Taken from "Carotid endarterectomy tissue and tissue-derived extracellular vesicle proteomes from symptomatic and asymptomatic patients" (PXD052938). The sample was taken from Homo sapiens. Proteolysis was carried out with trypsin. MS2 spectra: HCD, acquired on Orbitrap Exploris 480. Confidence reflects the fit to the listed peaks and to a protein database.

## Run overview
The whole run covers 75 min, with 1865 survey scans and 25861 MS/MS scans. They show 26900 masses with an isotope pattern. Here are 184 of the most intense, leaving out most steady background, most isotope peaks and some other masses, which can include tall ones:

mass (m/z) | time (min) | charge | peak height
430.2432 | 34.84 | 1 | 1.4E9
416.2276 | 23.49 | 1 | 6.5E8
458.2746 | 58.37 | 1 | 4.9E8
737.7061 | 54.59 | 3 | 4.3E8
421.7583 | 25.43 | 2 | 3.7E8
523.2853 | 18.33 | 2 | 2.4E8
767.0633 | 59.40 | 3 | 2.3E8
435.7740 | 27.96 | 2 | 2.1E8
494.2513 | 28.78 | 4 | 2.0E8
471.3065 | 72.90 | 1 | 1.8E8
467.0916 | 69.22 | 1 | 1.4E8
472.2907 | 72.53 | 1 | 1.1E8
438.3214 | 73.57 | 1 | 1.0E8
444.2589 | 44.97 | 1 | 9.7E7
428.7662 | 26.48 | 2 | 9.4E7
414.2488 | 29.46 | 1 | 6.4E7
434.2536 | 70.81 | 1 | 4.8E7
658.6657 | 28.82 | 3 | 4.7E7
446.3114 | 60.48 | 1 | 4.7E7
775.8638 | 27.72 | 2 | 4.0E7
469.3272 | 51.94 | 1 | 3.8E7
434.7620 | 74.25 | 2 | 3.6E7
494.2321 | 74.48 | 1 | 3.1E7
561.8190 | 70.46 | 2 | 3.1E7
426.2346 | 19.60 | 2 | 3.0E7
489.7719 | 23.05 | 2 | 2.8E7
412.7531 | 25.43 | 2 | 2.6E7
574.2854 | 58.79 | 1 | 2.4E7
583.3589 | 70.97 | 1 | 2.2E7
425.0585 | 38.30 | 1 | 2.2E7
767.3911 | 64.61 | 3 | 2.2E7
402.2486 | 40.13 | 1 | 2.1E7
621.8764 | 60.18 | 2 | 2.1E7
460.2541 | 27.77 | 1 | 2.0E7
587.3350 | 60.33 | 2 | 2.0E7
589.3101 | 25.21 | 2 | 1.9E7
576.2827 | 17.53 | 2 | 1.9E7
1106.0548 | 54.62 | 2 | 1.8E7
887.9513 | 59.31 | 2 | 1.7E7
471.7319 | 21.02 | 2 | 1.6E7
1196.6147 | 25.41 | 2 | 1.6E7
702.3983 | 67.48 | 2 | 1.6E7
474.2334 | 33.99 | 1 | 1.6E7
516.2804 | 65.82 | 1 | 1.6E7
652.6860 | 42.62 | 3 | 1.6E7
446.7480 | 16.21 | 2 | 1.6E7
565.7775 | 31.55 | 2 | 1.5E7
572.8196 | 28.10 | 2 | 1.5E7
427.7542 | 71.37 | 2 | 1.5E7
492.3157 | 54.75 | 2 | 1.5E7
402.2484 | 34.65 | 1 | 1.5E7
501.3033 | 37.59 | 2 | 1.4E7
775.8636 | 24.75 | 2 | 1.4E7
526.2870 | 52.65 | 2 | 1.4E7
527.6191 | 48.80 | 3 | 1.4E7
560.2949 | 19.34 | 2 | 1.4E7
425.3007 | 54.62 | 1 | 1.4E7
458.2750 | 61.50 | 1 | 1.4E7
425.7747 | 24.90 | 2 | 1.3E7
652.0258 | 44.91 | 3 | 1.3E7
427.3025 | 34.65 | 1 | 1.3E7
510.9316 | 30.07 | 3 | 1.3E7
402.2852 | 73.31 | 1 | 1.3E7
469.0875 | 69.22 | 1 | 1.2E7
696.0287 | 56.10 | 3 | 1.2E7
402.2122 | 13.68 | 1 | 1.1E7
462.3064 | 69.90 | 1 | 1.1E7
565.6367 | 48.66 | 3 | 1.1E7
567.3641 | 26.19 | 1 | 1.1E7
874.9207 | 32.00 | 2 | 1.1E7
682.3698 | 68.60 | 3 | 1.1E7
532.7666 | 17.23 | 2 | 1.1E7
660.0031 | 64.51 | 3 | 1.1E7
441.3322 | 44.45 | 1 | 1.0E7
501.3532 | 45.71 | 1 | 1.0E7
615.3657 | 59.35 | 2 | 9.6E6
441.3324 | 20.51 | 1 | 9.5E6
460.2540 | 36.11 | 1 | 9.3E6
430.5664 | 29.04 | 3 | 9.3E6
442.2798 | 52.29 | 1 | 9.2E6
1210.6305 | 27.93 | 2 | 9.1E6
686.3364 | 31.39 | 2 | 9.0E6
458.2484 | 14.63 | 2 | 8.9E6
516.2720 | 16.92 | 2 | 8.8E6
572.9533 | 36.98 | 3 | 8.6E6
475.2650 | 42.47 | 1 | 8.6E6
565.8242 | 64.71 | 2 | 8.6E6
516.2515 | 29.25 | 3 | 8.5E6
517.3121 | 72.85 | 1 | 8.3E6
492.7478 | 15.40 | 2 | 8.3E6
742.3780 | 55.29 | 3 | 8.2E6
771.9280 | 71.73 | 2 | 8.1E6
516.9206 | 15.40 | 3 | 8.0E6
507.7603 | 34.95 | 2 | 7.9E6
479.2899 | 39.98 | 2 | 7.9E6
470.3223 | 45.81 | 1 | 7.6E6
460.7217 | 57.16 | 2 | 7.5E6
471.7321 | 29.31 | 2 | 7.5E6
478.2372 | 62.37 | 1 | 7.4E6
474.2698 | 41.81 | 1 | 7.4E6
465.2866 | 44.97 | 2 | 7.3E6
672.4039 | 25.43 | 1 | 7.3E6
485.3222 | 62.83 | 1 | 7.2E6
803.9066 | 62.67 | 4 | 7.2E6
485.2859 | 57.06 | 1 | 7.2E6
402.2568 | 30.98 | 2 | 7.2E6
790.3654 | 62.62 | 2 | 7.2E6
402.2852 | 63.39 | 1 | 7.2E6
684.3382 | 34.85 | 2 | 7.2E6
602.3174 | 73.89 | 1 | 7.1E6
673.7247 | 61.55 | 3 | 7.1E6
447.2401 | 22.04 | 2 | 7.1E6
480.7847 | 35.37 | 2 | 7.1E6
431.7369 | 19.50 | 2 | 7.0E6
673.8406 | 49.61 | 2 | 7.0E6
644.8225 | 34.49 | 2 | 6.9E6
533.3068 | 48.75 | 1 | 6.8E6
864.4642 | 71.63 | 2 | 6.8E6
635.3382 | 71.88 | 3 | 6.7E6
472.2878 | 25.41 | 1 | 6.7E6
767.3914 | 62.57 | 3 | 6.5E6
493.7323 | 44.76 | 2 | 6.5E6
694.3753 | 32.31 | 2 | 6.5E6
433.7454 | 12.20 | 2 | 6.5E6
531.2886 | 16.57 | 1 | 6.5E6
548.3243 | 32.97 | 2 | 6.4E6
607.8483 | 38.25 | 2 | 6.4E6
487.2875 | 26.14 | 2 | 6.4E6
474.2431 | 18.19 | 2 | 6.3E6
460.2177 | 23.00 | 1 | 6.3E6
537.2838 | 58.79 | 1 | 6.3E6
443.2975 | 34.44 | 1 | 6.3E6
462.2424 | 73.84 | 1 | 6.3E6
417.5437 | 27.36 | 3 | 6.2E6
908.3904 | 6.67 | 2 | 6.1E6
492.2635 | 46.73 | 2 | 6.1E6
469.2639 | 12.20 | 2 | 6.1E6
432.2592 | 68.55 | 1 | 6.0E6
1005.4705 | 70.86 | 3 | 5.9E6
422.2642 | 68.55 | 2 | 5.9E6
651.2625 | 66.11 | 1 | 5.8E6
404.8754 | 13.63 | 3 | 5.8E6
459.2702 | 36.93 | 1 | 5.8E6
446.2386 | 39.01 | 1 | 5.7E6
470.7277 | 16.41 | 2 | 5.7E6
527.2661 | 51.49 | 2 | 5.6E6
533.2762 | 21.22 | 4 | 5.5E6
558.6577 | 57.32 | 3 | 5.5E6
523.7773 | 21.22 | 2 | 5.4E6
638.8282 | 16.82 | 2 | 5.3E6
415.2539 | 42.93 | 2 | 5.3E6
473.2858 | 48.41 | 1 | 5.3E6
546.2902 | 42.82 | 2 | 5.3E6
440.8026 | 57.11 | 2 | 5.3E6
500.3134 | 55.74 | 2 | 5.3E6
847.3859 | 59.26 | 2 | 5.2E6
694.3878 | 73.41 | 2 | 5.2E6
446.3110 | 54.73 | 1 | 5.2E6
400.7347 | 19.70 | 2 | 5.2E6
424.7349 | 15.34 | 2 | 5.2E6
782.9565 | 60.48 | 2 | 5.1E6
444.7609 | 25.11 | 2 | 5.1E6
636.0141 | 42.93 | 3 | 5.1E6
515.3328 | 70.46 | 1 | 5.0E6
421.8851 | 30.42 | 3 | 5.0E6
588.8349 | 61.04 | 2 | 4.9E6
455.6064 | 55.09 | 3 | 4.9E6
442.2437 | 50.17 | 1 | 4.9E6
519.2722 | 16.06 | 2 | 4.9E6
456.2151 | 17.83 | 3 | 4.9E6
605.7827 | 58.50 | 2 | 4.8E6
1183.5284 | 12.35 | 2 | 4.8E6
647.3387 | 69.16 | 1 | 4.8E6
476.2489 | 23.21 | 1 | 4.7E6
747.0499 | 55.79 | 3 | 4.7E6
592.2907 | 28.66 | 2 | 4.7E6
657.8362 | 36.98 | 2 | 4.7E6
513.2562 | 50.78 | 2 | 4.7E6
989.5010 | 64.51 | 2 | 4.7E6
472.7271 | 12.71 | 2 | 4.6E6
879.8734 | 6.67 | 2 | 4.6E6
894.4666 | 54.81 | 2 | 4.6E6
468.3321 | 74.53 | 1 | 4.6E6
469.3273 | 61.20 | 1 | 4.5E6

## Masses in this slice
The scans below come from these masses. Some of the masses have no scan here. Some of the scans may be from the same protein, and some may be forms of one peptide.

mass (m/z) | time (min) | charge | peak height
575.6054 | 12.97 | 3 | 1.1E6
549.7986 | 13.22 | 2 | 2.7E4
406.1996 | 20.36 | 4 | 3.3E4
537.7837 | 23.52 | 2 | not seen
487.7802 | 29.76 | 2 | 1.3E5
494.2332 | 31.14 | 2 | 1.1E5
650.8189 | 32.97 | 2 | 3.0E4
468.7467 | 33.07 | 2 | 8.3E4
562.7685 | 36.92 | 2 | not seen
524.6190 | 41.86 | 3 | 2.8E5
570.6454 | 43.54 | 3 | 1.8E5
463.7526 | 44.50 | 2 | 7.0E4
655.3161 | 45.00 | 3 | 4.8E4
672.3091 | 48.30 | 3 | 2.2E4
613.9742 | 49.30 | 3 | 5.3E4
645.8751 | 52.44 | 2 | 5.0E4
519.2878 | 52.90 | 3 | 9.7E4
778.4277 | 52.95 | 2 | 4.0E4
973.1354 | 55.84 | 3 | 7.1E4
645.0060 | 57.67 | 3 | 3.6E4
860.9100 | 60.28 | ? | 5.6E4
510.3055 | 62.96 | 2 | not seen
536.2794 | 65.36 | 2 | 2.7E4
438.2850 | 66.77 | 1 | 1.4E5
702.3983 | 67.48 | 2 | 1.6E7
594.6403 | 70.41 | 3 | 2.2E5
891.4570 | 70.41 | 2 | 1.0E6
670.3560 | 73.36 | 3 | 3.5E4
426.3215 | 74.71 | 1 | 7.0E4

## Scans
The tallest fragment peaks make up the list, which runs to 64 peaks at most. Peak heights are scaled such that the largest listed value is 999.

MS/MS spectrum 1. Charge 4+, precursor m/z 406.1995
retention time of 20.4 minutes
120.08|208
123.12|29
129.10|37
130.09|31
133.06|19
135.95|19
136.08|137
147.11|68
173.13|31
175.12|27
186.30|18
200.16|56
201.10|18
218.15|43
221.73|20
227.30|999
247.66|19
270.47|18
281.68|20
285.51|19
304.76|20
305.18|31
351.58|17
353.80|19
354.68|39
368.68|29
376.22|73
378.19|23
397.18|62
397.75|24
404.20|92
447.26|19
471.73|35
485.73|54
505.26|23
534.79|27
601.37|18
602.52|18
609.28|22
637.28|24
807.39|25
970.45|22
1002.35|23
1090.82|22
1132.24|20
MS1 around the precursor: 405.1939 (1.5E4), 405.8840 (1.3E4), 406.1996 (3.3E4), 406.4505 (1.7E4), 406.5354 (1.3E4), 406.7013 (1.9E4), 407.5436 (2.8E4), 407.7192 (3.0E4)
Suggested sequence: FGASHHVAYFEASAK (0.99)
Protein: Ras-related protein R-Ras (RRAS, P10301)
Peak identities: {"120.08": "imm. F", "136.08": "imm. Y", "404.20": "b8++", "376.22": "y4", "147.11": "y1", "485.73": "b9++", "218.15": "y2", "129.10": "y1-H2O", "305.18": "y3", "130.09": "y1-NH3", "368.68": "b7++", "807.39": "b8", "637.28": "b6", "505.26": "y5", "970.45": "b9"}

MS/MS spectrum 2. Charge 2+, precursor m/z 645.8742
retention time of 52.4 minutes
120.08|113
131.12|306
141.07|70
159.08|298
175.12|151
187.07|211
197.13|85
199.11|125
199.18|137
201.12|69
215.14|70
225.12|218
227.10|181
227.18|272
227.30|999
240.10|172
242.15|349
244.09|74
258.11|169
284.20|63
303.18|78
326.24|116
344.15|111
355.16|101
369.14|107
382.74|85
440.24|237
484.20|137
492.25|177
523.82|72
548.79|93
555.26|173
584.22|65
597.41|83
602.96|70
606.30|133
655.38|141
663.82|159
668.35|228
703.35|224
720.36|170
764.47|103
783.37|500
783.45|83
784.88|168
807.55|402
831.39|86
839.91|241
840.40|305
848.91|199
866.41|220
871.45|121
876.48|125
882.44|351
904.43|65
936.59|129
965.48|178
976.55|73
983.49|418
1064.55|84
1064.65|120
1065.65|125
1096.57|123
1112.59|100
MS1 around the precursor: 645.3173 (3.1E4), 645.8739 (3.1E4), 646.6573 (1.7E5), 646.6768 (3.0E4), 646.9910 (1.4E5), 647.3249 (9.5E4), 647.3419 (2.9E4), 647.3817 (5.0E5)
Suggested sequence: PEQEPIPIVLR (0.85)
Protein: Rho GTPase-activating protein 1 (ARHGAP1, Q07960)
Peak identities: {"807.55": "y7", "227.10": "b2", "175.12": "y1", "484.20": "b4", "936.59": "y8", "199.11": "a2", "1065.65": "y9 iso1", "1064.65": "y9", "355.16": "b3", "597.41": "y5", "523.82": "y9-H2O++"}

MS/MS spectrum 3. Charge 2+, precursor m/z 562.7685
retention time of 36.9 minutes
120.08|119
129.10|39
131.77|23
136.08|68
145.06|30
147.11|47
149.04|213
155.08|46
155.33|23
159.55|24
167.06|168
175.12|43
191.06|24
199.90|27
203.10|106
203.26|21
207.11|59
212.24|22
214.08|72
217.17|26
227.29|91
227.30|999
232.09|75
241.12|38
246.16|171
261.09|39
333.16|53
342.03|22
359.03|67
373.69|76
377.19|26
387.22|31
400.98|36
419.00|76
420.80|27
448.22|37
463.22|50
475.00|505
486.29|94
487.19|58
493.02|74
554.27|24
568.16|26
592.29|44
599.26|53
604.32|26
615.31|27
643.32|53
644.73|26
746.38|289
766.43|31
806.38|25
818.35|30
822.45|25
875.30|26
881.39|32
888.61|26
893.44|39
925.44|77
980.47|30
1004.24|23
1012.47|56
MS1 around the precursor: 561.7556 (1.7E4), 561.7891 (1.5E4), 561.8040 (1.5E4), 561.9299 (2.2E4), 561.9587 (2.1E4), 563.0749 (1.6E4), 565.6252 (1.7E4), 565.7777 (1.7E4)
Suggested sequence: SGSFP(+15.99)M(+15.99)PELK (0.70)
Protein: Integrin alpha-1 (ITGA1, P56199), if the peptide is right
Peak identities: {"746.38": "y6", "120.08": "imm. F", "486.29": "y4", "373.69": "y6++", "232.09": "b3", "214.08": "b3-H2O", "147.11": "y1", "129.10": "y1-H2O", "893.44": "y7", "980.47": "y8", "145.06": "b2", "615.31": "y5-H2O"}

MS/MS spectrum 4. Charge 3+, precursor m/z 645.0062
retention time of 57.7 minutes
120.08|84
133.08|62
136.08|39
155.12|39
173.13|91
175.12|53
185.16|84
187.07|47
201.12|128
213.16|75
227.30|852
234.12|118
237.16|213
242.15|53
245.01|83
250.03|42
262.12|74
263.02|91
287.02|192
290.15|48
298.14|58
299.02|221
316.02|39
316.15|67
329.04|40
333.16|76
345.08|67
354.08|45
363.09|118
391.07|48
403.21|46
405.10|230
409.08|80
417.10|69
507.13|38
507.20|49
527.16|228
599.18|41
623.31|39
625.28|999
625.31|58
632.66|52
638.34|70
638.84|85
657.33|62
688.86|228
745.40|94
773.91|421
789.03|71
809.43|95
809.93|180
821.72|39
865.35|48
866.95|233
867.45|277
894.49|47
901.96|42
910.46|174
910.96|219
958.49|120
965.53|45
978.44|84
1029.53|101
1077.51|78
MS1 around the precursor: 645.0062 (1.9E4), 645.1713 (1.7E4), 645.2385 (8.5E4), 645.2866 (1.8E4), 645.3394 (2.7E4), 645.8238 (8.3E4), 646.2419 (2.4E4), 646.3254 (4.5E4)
Suggested sequence: LSDAGITPLFLTRQ(+0.98)EDR (0.90)
Protein: Collagen alpha-3(VI) chain (COL6A3, P12111)
Peak identities: {"773.91": "y13++", "867.45": "y15++ iso1", "866.95": "y15++", "688.86": "y11++", "910.96": "y16++ iso1", "809.93": "y14++ iso1", "910.46": "y16++", "201.12": "b2", "809.43": "y14++", "745.40": "y12++", "173.13": "a2", "638.84": "y10++ iso1", "120.08": "imm. F", "638.34": "y10++", "316.15": "b3", "298.14": "b3-H2O", "175.12": "y1", "242.15": "internal AGI", "290.15": "y2", "901.96": "y16-NH3++"}

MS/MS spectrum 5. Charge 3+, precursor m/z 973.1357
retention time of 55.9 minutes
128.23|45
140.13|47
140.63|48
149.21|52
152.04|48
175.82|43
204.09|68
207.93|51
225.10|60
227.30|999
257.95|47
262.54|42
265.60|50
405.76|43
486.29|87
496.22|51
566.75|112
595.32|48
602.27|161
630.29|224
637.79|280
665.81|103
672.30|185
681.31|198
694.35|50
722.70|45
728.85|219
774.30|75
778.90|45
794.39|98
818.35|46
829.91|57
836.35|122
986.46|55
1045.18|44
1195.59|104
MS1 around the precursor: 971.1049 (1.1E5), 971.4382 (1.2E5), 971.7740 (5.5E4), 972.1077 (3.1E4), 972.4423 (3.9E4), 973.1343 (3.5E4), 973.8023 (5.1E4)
Suggested sequence: SHAAEAPGDPQAAASLLAPM(+15.99)DVGEEPLEK (0.90)
Protein: Ectonucleotide pyrophosphatase/phosphodiesterase family member 1 (ENPP1, P22413)
Peak identities: {"637.79": "b14++", "630.29": "y11++", "728.85": "b16-H2O++", "681.31": "b15++", "672.30": "b15-H2O++", "602.27": "b13++", "836.35": "b9", "566.75": "b12++", "1195.59": "y11-CH4SO", "665.81": "y12++", "794.39": "b17++", "486.29": "y4", "225.10": "b2", "829.91": "b18++", "496.22": "b5", "818.35": "b9-H2O", "778.90": "y14++"}

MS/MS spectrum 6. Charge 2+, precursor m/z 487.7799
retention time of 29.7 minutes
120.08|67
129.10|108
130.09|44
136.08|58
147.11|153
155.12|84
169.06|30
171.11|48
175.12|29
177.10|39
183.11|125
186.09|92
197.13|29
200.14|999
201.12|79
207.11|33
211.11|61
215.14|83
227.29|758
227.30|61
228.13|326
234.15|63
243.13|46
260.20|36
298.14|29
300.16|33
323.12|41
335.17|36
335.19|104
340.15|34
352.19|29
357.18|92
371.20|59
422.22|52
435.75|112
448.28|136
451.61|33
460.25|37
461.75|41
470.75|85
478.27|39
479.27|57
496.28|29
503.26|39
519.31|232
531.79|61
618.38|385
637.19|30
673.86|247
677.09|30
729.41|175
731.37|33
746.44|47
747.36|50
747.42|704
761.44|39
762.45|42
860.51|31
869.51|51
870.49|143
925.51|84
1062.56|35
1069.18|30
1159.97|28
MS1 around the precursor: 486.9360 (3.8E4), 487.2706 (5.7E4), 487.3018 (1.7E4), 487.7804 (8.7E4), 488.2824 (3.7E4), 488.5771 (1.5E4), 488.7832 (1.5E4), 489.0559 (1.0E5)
Suggested sequence: NLQ(+0.98)VALTSK (0.99)
Protein: Collagen alpha-3(VI) chain (COL6A3, P12111)
Peak identities: {"200.14": "a2", "747.42": "y7", "618.38": "y6", "228.13": "b2", "519.31": "y5", "729.41": "y7-H2O", "147.11": "y1", "448.28": "y4", "129.10": "y1-H2O", "335.19": "y3", "357.18": "b3", "215.14": "internal LT", "234.15": "y2", "211.11": "b2-NH3", "479.27": "precursor-NH3++", "171.11": "internal VA", "243.13": "internal LQ(+0.98)", "130.09": "y1-NH3", "340.15": "b3-NH3", "300.16": "internal Q(+0.98)VA", "860.51": "y8", "197.13": "internal LT-H2O"}

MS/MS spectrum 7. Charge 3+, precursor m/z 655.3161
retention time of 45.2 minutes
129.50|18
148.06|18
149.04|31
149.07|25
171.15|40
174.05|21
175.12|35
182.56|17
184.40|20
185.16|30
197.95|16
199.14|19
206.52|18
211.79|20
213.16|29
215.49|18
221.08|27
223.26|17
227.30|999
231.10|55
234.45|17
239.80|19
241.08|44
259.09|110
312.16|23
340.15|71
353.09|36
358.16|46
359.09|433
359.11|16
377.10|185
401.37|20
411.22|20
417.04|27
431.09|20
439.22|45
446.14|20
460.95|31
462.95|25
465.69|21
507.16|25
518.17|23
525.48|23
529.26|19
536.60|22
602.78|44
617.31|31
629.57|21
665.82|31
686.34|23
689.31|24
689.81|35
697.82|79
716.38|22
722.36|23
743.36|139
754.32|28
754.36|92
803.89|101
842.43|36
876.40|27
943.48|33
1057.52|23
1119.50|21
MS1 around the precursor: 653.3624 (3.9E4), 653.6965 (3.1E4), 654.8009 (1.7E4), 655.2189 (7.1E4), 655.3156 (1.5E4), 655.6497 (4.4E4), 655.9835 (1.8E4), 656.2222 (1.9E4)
Suggested sequence: EEVVLW(+3.99)M(+15.99)NTVGPYHNR (0.90)
Protein: Transmembrane 9 superfamily member 3 (TM9SF3, Q9HD45)
Peak identities: {"743.36": "y6", "259.09": "b2", "803.89": "y13++", "754.36": "y12++", "697.82": "y11++", "340.15": "b3-H2O", "231.10": "a2", "358.16": "b3", "439.22": "b4-H2O", "602.78": "y10++", "241.08": "b2-H2O", "842.43": "y7", "175.12": "y1", "943.48": "y8", "665.82": "y11-CH4SO++", "689.31": "y11-NH3++", "1057.52": "y9", "722.36": "y12-CH4SO++", "686.34": "y5", "529.26": "y9++"}

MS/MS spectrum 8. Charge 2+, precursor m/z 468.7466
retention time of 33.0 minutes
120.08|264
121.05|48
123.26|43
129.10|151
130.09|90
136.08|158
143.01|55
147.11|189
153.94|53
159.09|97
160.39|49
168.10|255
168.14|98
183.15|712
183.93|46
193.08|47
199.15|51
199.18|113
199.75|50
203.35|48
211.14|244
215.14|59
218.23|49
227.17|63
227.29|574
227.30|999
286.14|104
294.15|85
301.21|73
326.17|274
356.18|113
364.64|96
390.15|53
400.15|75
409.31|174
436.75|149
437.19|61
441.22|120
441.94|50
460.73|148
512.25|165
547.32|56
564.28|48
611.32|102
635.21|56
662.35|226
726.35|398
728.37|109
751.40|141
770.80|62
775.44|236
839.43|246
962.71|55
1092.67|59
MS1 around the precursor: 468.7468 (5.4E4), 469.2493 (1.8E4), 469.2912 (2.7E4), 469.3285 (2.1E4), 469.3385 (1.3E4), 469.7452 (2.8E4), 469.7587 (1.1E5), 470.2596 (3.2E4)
Suggested sequence: PLDVAFM(+15.99)K (0.99)
Protein: Septin-2 (SEPTIN2, Q15019)
Peak identities: {"183.15": "a2", "726.35": "y6", "326.17": "b3", "120.08": "imm. F", "839.43": "y7", "211.14": "b2", "775.44": "y7-CH4SO", "662.35": "y6-CH4SO", "147.11": "y1", "512.25": "y4", "129.10": "y1-H2O", "436.75": "precursor-CH4SO++", "441.22": "y3", "286.14": "internal DVA", "611.32": "y5", "130.09": "y1-NH3", "294.15": "y2", "547.32": "y5-CH4SO"}

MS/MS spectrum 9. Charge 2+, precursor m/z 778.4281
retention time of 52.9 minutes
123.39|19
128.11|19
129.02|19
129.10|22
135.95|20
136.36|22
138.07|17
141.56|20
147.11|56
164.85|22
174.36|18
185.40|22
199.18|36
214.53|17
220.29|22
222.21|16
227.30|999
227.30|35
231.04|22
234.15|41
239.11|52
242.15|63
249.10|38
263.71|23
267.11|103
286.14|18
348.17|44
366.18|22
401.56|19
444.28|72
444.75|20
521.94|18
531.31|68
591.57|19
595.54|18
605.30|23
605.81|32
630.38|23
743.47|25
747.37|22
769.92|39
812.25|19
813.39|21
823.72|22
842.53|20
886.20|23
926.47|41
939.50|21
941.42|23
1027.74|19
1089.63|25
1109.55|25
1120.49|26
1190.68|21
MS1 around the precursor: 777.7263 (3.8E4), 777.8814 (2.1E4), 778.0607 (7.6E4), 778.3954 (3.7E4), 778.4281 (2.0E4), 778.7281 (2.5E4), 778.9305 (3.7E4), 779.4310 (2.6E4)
Suggested sequence: HEVTGW(+3.99)VLVSPLSK (0.90)
Protein: Insulin-like growth factor-binding protein 7 (IGFBP7, Q16270)
Peak identities: {"267.11": "b2", "444.28": "y4", "531.31": "y5", "147.11": "y1", "239.11": "a2", "348.17": "b3-H2O", "926.47": "b8", "234.15": "y2", "249.10": "b2-H2O", "743.47": "y7", "1089.63": "y10", "630.38": "y6", "366.18": "b3", "129.10": "y1-H2O", "813.39": "b7", "1190.68": "y11", "842.53": "y8"}

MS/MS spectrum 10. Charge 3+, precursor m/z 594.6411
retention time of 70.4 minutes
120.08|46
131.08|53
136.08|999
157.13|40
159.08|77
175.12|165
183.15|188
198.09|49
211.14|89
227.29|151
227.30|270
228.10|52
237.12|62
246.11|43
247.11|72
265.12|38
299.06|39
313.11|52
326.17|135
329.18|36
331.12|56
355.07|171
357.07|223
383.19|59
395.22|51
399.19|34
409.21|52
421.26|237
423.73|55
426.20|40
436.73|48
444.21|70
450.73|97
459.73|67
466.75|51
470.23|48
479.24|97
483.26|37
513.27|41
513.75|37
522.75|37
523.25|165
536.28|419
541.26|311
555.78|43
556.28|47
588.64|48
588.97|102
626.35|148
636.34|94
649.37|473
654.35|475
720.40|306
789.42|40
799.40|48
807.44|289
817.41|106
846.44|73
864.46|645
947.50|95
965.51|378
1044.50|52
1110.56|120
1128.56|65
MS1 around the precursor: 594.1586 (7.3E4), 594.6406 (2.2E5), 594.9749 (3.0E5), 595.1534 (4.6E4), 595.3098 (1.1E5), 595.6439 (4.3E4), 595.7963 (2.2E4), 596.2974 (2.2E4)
Suggested sequence: PLDGSALYTGSALDFVR (0.99)
Protein: Collagen alpha-3(VI) chain (COL6A3, P12111)
Peak identities: {"136.08": "imm. Y", "864.46": "y8", "654.35": "b7", "649.37": "y5", "536.28": "y4", "965.51": "y9", "541.26": "b6", "720.40": "y6", "807.44": "y7", "421.26": "y3", "183.15": "a2", "175.12": "y1", "523.25": "b6-H2O", "626.35": "a7", "326.17": "b3", "1110.56": "y10-H2O", "817.41": "b8", "947.50": "y9-H2O", "636.34": "b7-H2O", "211.14": "b2", "159.08": "internal SA", "846.44": "y8-H2O", "247.11": "internal YT-H2O", "1128.56": "y10", "237.12": "internal YT-CO", "383.19": "b4", "331.12": "internal DGSA", "423.73": "y8-H2O++", "131.08": "internal SA-CO", "1044.50": "b11-H2O", "228.10": "internal TGS-H2O", "395.22": "y7-H2O++", "799.40": "b8-H2O", "470.23": "b5", "588.64": "precursor-H2O+++", "556.28": "y10-H2O++ iso1", "120.08": "imm. F", "555.78": "y10-H2O++", "246.11": "internal TGS", "513.27": "a6", "789.42": "a8", "265.12": "internal YT", "483.26": "y9++", "329.18": "internal GSAL"}

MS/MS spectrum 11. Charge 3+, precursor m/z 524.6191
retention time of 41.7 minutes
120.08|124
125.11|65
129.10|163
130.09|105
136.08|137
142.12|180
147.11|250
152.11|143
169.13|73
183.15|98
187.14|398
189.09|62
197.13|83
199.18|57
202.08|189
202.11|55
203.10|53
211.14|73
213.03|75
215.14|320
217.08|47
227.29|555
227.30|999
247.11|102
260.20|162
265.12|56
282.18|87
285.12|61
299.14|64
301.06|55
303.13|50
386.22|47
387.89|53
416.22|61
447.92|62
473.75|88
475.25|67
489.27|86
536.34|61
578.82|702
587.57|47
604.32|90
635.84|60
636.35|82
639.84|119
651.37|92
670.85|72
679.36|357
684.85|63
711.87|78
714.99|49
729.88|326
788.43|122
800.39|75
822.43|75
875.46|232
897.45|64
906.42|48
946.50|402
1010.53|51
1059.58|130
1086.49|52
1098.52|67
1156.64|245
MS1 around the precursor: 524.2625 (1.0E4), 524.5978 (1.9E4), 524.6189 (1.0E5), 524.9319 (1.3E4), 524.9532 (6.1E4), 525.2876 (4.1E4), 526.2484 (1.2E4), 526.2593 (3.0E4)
Suggested sequence: LTSNPLASHDYILK (0.99)
Protein: Endoplasmic reticulum-Golgi intermediate compartment protein 1 (ERGIC1, Q969X5)
Peak identities: {"578.82": "y10++", "946.50": "y8", "187.14": "y3++", "679.36": "y12++", "729.88": "y13++", "215.14": "b2", "147.11": "y1", "1156.64": "y10", "875.46": "y7", "202.08": "internal SN", "129.10": "y1-H2O", "260.20": "y2", "136.08": "imm. Y", "1059.58": "y9", "788.43": "y6", "130.09": "y1-NH3", "183.15": "internal PL-CO", "651.37": "y5", "473.75": "y8++", "282.18": "internal PLA", "197.13": "b2-H2O", "636.35": "y11++ iso1", "211.14": "internal PL", "670.85": "y12-NH3++", "299.14": "internal SNP", "189.09": "internal TS", "416.22": "b4", "536.34": "y4", "285.12": "internal TSN-H2O", "635.84": "y11++", "303.13": "internal TSN"}

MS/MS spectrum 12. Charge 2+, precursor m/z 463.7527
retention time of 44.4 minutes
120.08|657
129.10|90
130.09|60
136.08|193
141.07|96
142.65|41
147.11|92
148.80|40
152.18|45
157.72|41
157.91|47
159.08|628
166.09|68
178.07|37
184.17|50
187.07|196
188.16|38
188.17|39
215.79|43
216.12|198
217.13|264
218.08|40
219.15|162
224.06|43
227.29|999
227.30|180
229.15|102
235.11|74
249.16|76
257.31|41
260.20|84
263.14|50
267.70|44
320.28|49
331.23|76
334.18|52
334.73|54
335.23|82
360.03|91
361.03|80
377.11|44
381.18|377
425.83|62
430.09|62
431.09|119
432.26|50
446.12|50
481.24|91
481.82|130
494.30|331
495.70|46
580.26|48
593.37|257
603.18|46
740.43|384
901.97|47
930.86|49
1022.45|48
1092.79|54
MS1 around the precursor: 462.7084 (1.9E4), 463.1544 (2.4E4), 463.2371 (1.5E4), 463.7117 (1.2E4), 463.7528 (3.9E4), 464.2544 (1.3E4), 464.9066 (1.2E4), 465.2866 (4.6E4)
Suggested sequence: DAFVYAIK (0.99)
Protein: Transmembrane 9 superfamily member 3 (TM9SF3, Q9HD45)
Peak identities: {"120.08": "imm. F", "159.08": "a2", "740.43": "y6", "494.30": "y4", "593.37": "y5", "187.07": "b2", "136.08": "imm. Y", "147.11": "y1", "481.24": "internal AFVY", "129.10": "y1-H2O", "260.20": "y2", "331.23": "y3", "130.09": "y1-NH3", "334.18": "internal VYA"}

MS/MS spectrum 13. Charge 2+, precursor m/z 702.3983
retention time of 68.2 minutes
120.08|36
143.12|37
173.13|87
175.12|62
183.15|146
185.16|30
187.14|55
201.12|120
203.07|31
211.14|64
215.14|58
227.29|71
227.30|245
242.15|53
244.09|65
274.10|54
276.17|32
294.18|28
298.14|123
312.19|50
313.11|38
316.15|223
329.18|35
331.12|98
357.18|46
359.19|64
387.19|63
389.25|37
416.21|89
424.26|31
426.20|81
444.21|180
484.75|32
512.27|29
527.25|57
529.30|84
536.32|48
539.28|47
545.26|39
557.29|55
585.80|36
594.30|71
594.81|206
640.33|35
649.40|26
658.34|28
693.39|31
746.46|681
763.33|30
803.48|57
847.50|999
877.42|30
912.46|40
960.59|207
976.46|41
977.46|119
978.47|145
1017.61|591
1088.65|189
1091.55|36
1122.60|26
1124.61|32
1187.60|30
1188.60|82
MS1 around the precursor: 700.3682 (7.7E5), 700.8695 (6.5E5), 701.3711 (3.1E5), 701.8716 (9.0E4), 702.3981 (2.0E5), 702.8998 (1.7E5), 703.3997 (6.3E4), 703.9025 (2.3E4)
Compared with scan 4, this peptide measures about 529.21 Da lighter. Recurring here: scan 4's b2, b3 and y1. Moved by the same mass, divided by the ion's charge: that scan's y11++ to 424.26 (y7++ here).
Suggested sequence: LSDAGITPLFLTR (0.99)
Protein: Collagen alpha-3(VI) chain (COL6A3, P12111)
Peak identities: {"847.50": "y7", "746.46": "y6", "1017.61": "y9", "316.15": "b3", "960.59": "y8", "1088.65": "y10", "444.21": "b5", "183.15": "internal PL-CO", "298.14": "b3-H2O", "201.12": "b2", "331.12": "internal SDAG", "416.21": "a5", "173.13": "a2", "529.30": "a6", "426.20": "b5-H2O", "244.09": "internal DAG", "211.14": "internal PL", "359.19": "a4", "387.19": "b4", "175.12": "y1", "215.14": "internal IT", "187.14": "internal IT-CO", "557.29": "b6", "274.10": "internal SDA", "242.15": "internal AGI", "312.19": "internal ITP", "536.32": "y4", "539.28": "b6-H2O", "357.18": "internal DAGI", "389.25": "y3", "120.08": "imm. F", "640.33": "b7-H2O", "276.17": "y2", "424.26": "y7++", "693.39": "precursor-H2O++", "203.07": "internal SD", "294.18": "internal ITP-H2O", "658.34": "b7", "649.40": "y5"}

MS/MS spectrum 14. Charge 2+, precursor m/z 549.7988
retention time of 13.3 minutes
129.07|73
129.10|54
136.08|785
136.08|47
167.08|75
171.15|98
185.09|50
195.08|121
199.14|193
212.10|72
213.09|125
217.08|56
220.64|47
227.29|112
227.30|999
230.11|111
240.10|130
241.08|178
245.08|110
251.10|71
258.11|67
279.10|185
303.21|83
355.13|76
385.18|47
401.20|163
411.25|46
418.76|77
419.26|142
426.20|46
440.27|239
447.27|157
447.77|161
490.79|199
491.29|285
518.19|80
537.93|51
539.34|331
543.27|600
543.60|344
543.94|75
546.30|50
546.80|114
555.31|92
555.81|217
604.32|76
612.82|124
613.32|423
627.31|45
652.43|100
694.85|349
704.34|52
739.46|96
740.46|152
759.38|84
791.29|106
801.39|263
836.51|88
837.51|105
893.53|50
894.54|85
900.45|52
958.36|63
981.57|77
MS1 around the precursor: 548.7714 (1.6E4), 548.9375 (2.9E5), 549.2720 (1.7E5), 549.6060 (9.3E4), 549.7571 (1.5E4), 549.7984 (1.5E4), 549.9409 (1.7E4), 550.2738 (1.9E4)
Suggested sequence: VVVPSGQEQR (0.60)
Protein: HLA class I histocompatibility antigen, C alpha chain (HLA-C, P10321), if the peptide is right
Peak identities: {"801.39": "y7", "199.14": "b2", "401.20": "y7++", "171.15": "a2", "900.45": "y8", "704.34": "y6"}

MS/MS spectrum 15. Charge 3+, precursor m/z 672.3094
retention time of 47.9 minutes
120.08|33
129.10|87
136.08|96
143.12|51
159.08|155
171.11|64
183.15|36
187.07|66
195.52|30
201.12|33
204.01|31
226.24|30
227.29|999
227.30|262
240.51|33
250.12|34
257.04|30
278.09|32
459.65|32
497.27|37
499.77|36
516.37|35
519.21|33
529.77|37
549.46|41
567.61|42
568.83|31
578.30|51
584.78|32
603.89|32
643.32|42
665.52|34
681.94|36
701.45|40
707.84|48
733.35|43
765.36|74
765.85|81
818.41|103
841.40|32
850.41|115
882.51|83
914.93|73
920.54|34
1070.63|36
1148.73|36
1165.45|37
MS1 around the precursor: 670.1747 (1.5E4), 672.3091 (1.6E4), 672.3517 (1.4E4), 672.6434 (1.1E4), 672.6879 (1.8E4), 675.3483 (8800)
Suggested sequence: DAEGLDEIDHAEM(+15.99)ELRR (0.90)
Protein: Plasma membrane calcium-transporting ATPase 4 (ATP2B4, P23634)
Peak identities: {"159.08": "a2", "850.41": "y14++", "818.41": "y14-CH4SO++", "765.85": "y12++ iso1", "765.36": "y12++", "914.93": "y15++", "187.07": "b2", "707.84": "y11++", "733.35": "y12-CH4SO++", "643.32": "y10++", "841.40": "y14-H2O++"}

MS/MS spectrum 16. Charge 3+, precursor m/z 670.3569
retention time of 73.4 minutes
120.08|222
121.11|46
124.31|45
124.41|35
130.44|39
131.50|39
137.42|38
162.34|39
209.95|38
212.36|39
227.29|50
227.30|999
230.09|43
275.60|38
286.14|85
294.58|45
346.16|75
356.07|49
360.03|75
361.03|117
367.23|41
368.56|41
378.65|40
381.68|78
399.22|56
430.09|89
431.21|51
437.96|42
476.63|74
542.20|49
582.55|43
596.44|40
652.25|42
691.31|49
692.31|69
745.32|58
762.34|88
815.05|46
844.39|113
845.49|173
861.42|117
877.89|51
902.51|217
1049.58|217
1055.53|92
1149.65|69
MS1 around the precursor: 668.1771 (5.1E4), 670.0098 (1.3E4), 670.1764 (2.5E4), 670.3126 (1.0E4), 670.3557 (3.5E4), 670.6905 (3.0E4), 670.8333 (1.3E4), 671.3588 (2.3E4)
Suggested sequence: M(+15.99)TNTNLAVVFGPNLLW(+3.99)AK (0.30)
Protein: Rho GTPase-activating protein 1 (ARHGAP1, Q07960), if the peptide is right
Peak identities: {"120.08": "imm. F", "902.51": "y8", "1049.58": "y9", "845.49": "y7", "861.42": "b8", "844.39": "b8-NH3", "762.34": "b7", "745.32": "b7-NH3", "691.31": "b6"}

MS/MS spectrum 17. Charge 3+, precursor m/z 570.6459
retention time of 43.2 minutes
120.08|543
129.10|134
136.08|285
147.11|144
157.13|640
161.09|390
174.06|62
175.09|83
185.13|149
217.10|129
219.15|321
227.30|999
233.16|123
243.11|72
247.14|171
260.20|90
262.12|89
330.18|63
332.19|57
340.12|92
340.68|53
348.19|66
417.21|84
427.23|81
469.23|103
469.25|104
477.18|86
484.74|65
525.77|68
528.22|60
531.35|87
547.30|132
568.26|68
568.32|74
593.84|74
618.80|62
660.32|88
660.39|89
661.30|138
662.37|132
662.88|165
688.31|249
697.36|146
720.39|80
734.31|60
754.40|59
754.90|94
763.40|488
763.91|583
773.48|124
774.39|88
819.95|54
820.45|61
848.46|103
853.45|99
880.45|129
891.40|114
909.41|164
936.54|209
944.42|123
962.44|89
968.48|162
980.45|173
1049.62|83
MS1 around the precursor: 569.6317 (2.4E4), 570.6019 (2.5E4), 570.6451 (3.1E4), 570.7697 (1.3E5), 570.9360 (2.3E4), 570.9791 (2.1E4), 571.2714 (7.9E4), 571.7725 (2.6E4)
Suggested sequence: ALSDHHIYLEGTLLK (0.99)
Protein: Fructose-bisphosphate aldolase A (ALDOA, P04075)
Peak identities: {"157.13": "a2", "763.91": "y13++ iso1", "763.40": "y13++", "136.08": "imm. Y", "936.54": "y8", "662.88": "y11++ iso1", "185.13": "b2", "147.11": "y1", "661.30": "b6", "129.10": "y1-H2O", "662.37": "y11++", "773.48": "y7", "469.23": "b8++", "754.90": "y13-H2O++ iso1", "340.12": "internal SDH", "260.20": "y2", "660.39": "y6", "774.39": "b7", "660.32": "b12-H2O++", "531.35": "y5", "477.18": "internal SDHH", "1049.62": "y9", "593.84": "y10++", "525.77": "b9++", "618.80": "b11++", "820.45": "y14++ iso1", "754.40": "y13-H2O++", "819.95": "y14++"}

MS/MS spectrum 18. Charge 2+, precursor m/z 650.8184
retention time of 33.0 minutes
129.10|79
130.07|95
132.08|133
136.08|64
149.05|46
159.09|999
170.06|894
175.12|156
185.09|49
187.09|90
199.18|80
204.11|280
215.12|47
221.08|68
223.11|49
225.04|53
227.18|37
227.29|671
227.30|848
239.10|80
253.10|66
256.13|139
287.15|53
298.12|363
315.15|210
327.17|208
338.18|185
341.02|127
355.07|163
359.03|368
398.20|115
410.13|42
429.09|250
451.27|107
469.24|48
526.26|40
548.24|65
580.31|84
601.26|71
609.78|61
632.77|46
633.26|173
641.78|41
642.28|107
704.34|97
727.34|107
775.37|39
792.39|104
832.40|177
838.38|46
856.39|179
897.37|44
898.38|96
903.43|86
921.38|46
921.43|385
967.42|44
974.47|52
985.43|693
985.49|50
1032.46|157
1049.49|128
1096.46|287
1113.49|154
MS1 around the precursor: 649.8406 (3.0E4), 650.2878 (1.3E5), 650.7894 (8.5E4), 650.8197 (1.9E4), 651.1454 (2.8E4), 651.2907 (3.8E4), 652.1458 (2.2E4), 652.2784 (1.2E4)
Suggested sequence: (+42.01)-AAAAAAGAGPEM(+15.99)VR (0.90)
Protein: Mitogen-activated protein kinase 1 (MAPK1, P28482)
Peak identities: {"327.17": "b4", "832.40": "y8", "175.12": "y1", "256.13": "b3", "398.20": "b5", "704.34": "y6", "903.43": "y9", "974.47": "y10", "185.09": "b2", "469.24": "b6", "526.26": "b7", "775.37": "y7"}
Probable co-eluting peptide: WQEEM(+15.99)ELYR/2 at m/z 650.29, with b2 315.15, y2 338.18, y3 451.27, y4 580.31, y5 727.34, y6 856.39, y7 985.43, y8 1113.49

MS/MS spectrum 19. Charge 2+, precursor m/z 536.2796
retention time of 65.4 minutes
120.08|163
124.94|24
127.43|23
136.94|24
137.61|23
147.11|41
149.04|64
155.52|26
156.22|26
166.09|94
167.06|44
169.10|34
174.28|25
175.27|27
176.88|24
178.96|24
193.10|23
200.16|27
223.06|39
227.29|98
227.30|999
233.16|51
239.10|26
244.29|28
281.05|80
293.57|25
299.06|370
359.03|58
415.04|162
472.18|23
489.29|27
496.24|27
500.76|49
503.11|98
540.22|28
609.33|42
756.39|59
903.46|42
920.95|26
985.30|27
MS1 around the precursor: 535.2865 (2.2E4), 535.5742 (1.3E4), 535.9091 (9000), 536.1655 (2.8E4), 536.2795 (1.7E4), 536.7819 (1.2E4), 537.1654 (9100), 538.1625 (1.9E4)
Suggested sequence: APFFLSDFK (0.90)
Protein: Sodium bicarbonate cotransporter 3 (SLC4A7, Q9Y6M7)
Peak identities: {"120.08": "imm. F", "756.39": "y6", "500.76": "y8++", "903.46": "y7", "609.33": "y5", "147.11": "y1", "169.10": "b2", "496.24": "y4"}

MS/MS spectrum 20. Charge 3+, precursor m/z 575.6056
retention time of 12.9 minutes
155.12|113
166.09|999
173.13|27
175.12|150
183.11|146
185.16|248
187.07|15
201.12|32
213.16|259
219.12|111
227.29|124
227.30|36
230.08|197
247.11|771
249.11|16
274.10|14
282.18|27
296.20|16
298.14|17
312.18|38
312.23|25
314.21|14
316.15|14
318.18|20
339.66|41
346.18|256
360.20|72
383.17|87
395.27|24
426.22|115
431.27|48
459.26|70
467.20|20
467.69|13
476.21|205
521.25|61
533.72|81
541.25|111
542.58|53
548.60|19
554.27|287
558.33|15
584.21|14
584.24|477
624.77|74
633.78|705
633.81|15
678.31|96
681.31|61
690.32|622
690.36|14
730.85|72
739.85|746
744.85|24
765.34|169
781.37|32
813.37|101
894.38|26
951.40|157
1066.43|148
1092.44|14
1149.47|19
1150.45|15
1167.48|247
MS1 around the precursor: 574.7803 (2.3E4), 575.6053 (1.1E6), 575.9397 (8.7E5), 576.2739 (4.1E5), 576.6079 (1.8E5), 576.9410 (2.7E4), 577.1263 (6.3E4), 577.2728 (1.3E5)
Suggested sequence: VM(+15.99)VIVTDGESHDNHR (0.99)
Protein: Integrin alpha-1 (ITGA1, P56199)
Peak identities: {"247.11": "b2", "739.85": "y13++", "633.78": "y11++", "690.32": "y12++", "584.24": "y10++", "554.27": "precursor-CH4SO+++", "213.16": "internal VI", "346.18": "b3", "185.16": "internal VI-CO", "1167.48": "y10", "476.21": "y8++", "765.34": "y6", "951.40": "y8", "175.12": "y1", "1066.43": "y9", "183.11": "b2-CH4SO", "426.22": "y3", "219.12": "a2", "541.25": "y4", "813.37": "y14++", "678.31": "y5", "383.17": "y6++", "533.72": "y9++", "624.77": "y11-H2O++", "730.85": "y13-H2O++", "360.20": "internal M(+15.99)VI", "459.26": "b4", "681.31": "y12-H2O++", "542.58": "y14+++", "431.27": "a4", "339.66": "y5++", "312.18": "y2", "781.37": "y14-CH4SO++", "201.12": "internal VT", "173.13": "internal VT-CO", "282.18": "b3-CH4SO", "894.38": "y7", "312.23": "internal VIV", "395.27": "b4-CH4SO", "318.18": "a3", "467.20": "y8-H2O++", "1149.47": "y10-H2O", "298.14": "internal VTD-H2O", "296.20": "internal IVT-H2O", "558.33": "b5", "187.07": "internal GE", "1150.45": "y10-NH3", "274.10": "internal TDG", "314.21": "internal IVT", "316.15": "internal VTD", "467.69": "y8-NH3++"}

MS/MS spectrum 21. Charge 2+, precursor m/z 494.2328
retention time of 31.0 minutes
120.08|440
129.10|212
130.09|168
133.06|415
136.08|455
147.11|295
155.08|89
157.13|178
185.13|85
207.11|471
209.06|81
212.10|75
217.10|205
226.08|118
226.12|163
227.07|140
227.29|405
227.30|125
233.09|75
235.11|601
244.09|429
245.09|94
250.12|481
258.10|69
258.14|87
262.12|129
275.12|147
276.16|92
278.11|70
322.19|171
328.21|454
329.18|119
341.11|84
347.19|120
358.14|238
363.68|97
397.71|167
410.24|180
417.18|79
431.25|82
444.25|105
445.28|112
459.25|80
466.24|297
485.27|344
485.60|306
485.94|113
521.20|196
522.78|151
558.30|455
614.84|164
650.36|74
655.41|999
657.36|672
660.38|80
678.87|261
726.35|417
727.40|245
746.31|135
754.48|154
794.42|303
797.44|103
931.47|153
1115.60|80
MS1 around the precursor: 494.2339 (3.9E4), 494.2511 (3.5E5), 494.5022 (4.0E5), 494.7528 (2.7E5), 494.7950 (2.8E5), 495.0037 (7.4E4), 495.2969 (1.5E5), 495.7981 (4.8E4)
Suggested sequence: no confident match

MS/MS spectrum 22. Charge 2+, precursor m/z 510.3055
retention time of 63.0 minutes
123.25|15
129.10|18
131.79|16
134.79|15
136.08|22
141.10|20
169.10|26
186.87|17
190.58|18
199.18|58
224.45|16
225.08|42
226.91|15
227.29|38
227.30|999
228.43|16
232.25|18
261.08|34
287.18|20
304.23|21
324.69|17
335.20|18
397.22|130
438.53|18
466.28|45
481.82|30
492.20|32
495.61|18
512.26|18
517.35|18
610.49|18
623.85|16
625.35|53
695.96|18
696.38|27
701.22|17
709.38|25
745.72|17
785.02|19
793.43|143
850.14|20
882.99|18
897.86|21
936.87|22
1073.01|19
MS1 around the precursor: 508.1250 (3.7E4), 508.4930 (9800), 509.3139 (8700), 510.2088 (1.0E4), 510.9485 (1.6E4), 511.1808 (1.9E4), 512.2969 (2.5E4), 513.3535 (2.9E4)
Suggested sequence: IIPAIW(+3.99)FR (0.85)
Protein: Endoplasmic reticulum-Golgi intermediate compartment protein 1 (ERGIC1, Q969X5)
Peak identities: {"793.43": "y6", "397.22": "y6++", "199.18": "a2", "625.35": "y4", "696.38": "y5", "512.26": "y3"}

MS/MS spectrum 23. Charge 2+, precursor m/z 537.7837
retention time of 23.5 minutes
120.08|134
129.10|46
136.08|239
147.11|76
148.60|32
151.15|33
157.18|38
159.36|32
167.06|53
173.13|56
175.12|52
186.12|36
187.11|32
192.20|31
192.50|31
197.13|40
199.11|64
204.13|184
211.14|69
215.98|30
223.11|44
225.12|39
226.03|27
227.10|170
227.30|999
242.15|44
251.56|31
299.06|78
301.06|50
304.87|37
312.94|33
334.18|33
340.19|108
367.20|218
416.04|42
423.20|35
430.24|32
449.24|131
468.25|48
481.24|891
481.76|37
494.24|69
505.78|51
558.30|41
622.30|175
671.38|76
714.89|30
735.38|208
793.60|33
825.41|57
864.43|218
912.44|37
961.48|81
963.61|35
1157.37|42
Suggested sequence: IPEIQATM(+15.99)R (0.99)
Protein: Charged multivesicular body protein 3 (CHMP3, Q9Y3E7)
Peak identities: {"481.24": "y8++", "864.43": "y7", "735.38": "y6", "622.30": "y5", "449.24": "y8-CH4SO++", "340.19": "b3", "961.48": "y8", "671.38": "y6-CH4SO", "494.24": "y4", "211.14": "b2", "175.12": "y1", "505.78": "precursor-CH4SO++", "468.25": "internal PEIQ", "558.30": "y5-CH4SO", "423.20": "y3", "430.24": "y4-CH4SO"}

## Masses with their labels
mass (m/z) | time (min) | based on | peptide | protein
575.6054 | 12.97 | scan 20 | VM(+15.99)VIVTDGESHDNHR | ITGA1
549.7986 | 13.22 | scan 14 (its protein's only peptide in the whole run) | VVVPSGQEQR (uncertain) | HLA-C, if the peptide is right (rests on one peptide)
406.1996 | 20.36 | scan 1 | FGASHHVAYFEASAK | RRAS
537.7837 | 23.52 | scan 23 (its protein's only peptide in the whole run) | IPEIQATM(+15.99)R | CHMP3 (rests on one peptide)
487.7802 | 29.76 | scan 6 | NLQ(+0.98)VALTSK | COL6A3
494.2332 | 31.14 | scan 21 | not assigned | -
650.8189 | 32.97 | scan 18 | (+42.01)-AAAAAAGAGPEM(+15.99)VR | MAPK1
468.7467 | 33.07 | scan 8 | PLDVAFM(+15.99)K | SEPTIN2
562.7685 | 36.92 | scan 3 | SGSFP(+15.99)M(+15.99)PELK (uncertain) | ITGA1, if the peptide is right
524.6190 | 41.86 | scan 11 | LTSNPLASHDYILK | ERGIC1
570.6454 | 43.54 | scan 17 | ALSDHHIYLEGTLLK | ALDOA
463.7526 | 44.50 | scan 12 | DAFVYAIK | TM9SF3
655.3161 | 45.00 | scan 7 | EEVVLW(+3.99)M(+15.99)NTVGPYHNR | TM9SF3
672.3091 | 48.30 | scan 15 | DAEGLDEIDHAEM(+15.99)ELRR | ATP2B4
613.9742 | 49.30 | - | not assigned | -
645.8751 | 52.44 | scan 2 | PEQEPIPIVLR | ARHGAP1
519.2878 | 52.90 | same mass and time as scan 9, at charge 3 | HEVTGW(+3.99)VLVSPLSK | IGFBP7
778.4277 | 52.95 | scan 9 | HEVTGW(+3.99)VLVSPLSK | IGFBP7
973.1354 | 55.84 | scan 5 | SHAAEAPGDPQAAASLLAPM(+15.99)DVGEEPLEK | ENPP1
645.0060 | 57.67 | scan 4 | LSDAGITPLFLTRQ(+0.98)EDR | COL6A3
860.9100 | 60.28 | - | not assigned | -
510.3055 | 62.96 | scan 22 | IIPAIW(+3.99)FR | ERGIC1
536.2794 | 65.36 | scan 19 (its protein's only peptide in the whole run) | APFFLSDFK | SLC4A7 (rests on one peptide)
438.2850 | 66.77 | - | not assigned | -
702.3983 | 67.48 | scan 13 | LSDAGITPLFLTR | COL6A3
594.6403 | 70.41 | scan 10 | PLDGSALYTGSALDFVR | COL6A3
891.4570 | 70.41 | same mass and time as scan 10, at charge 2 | PLDGSALYTGSALDFVR | COL6A3
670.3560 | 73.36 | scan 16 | M(+15.99)TNTNLAVVFGPNLLW(+3.99)AK (only a guess) | ARHGAP1, if the peptide is right
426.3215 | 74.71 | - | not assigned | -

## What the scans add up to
- Scans 4, 6, 10 and 13: 4 peptides of Collagen alpha-3(VI) chain (COL6A3, P12111). These scans cover residues 517-533, 2475-2483 and 2533-2549 of its 3177 residues.
- Scans 7 and 12: 2 peptides of Transmembrane 9 superfamily member 3 (TM9SF3, Q9HD45). These scans cover residues 39-54 and 118-125 of its 589 residues.
- Scans 11 and 22: 2 peptides of Endoplasmic reticulum-Golgi intermediate compartment protein 1 (ERGIC1, Q969X5). These scans cover residues 177-190 and 225-232 of its 290 residues.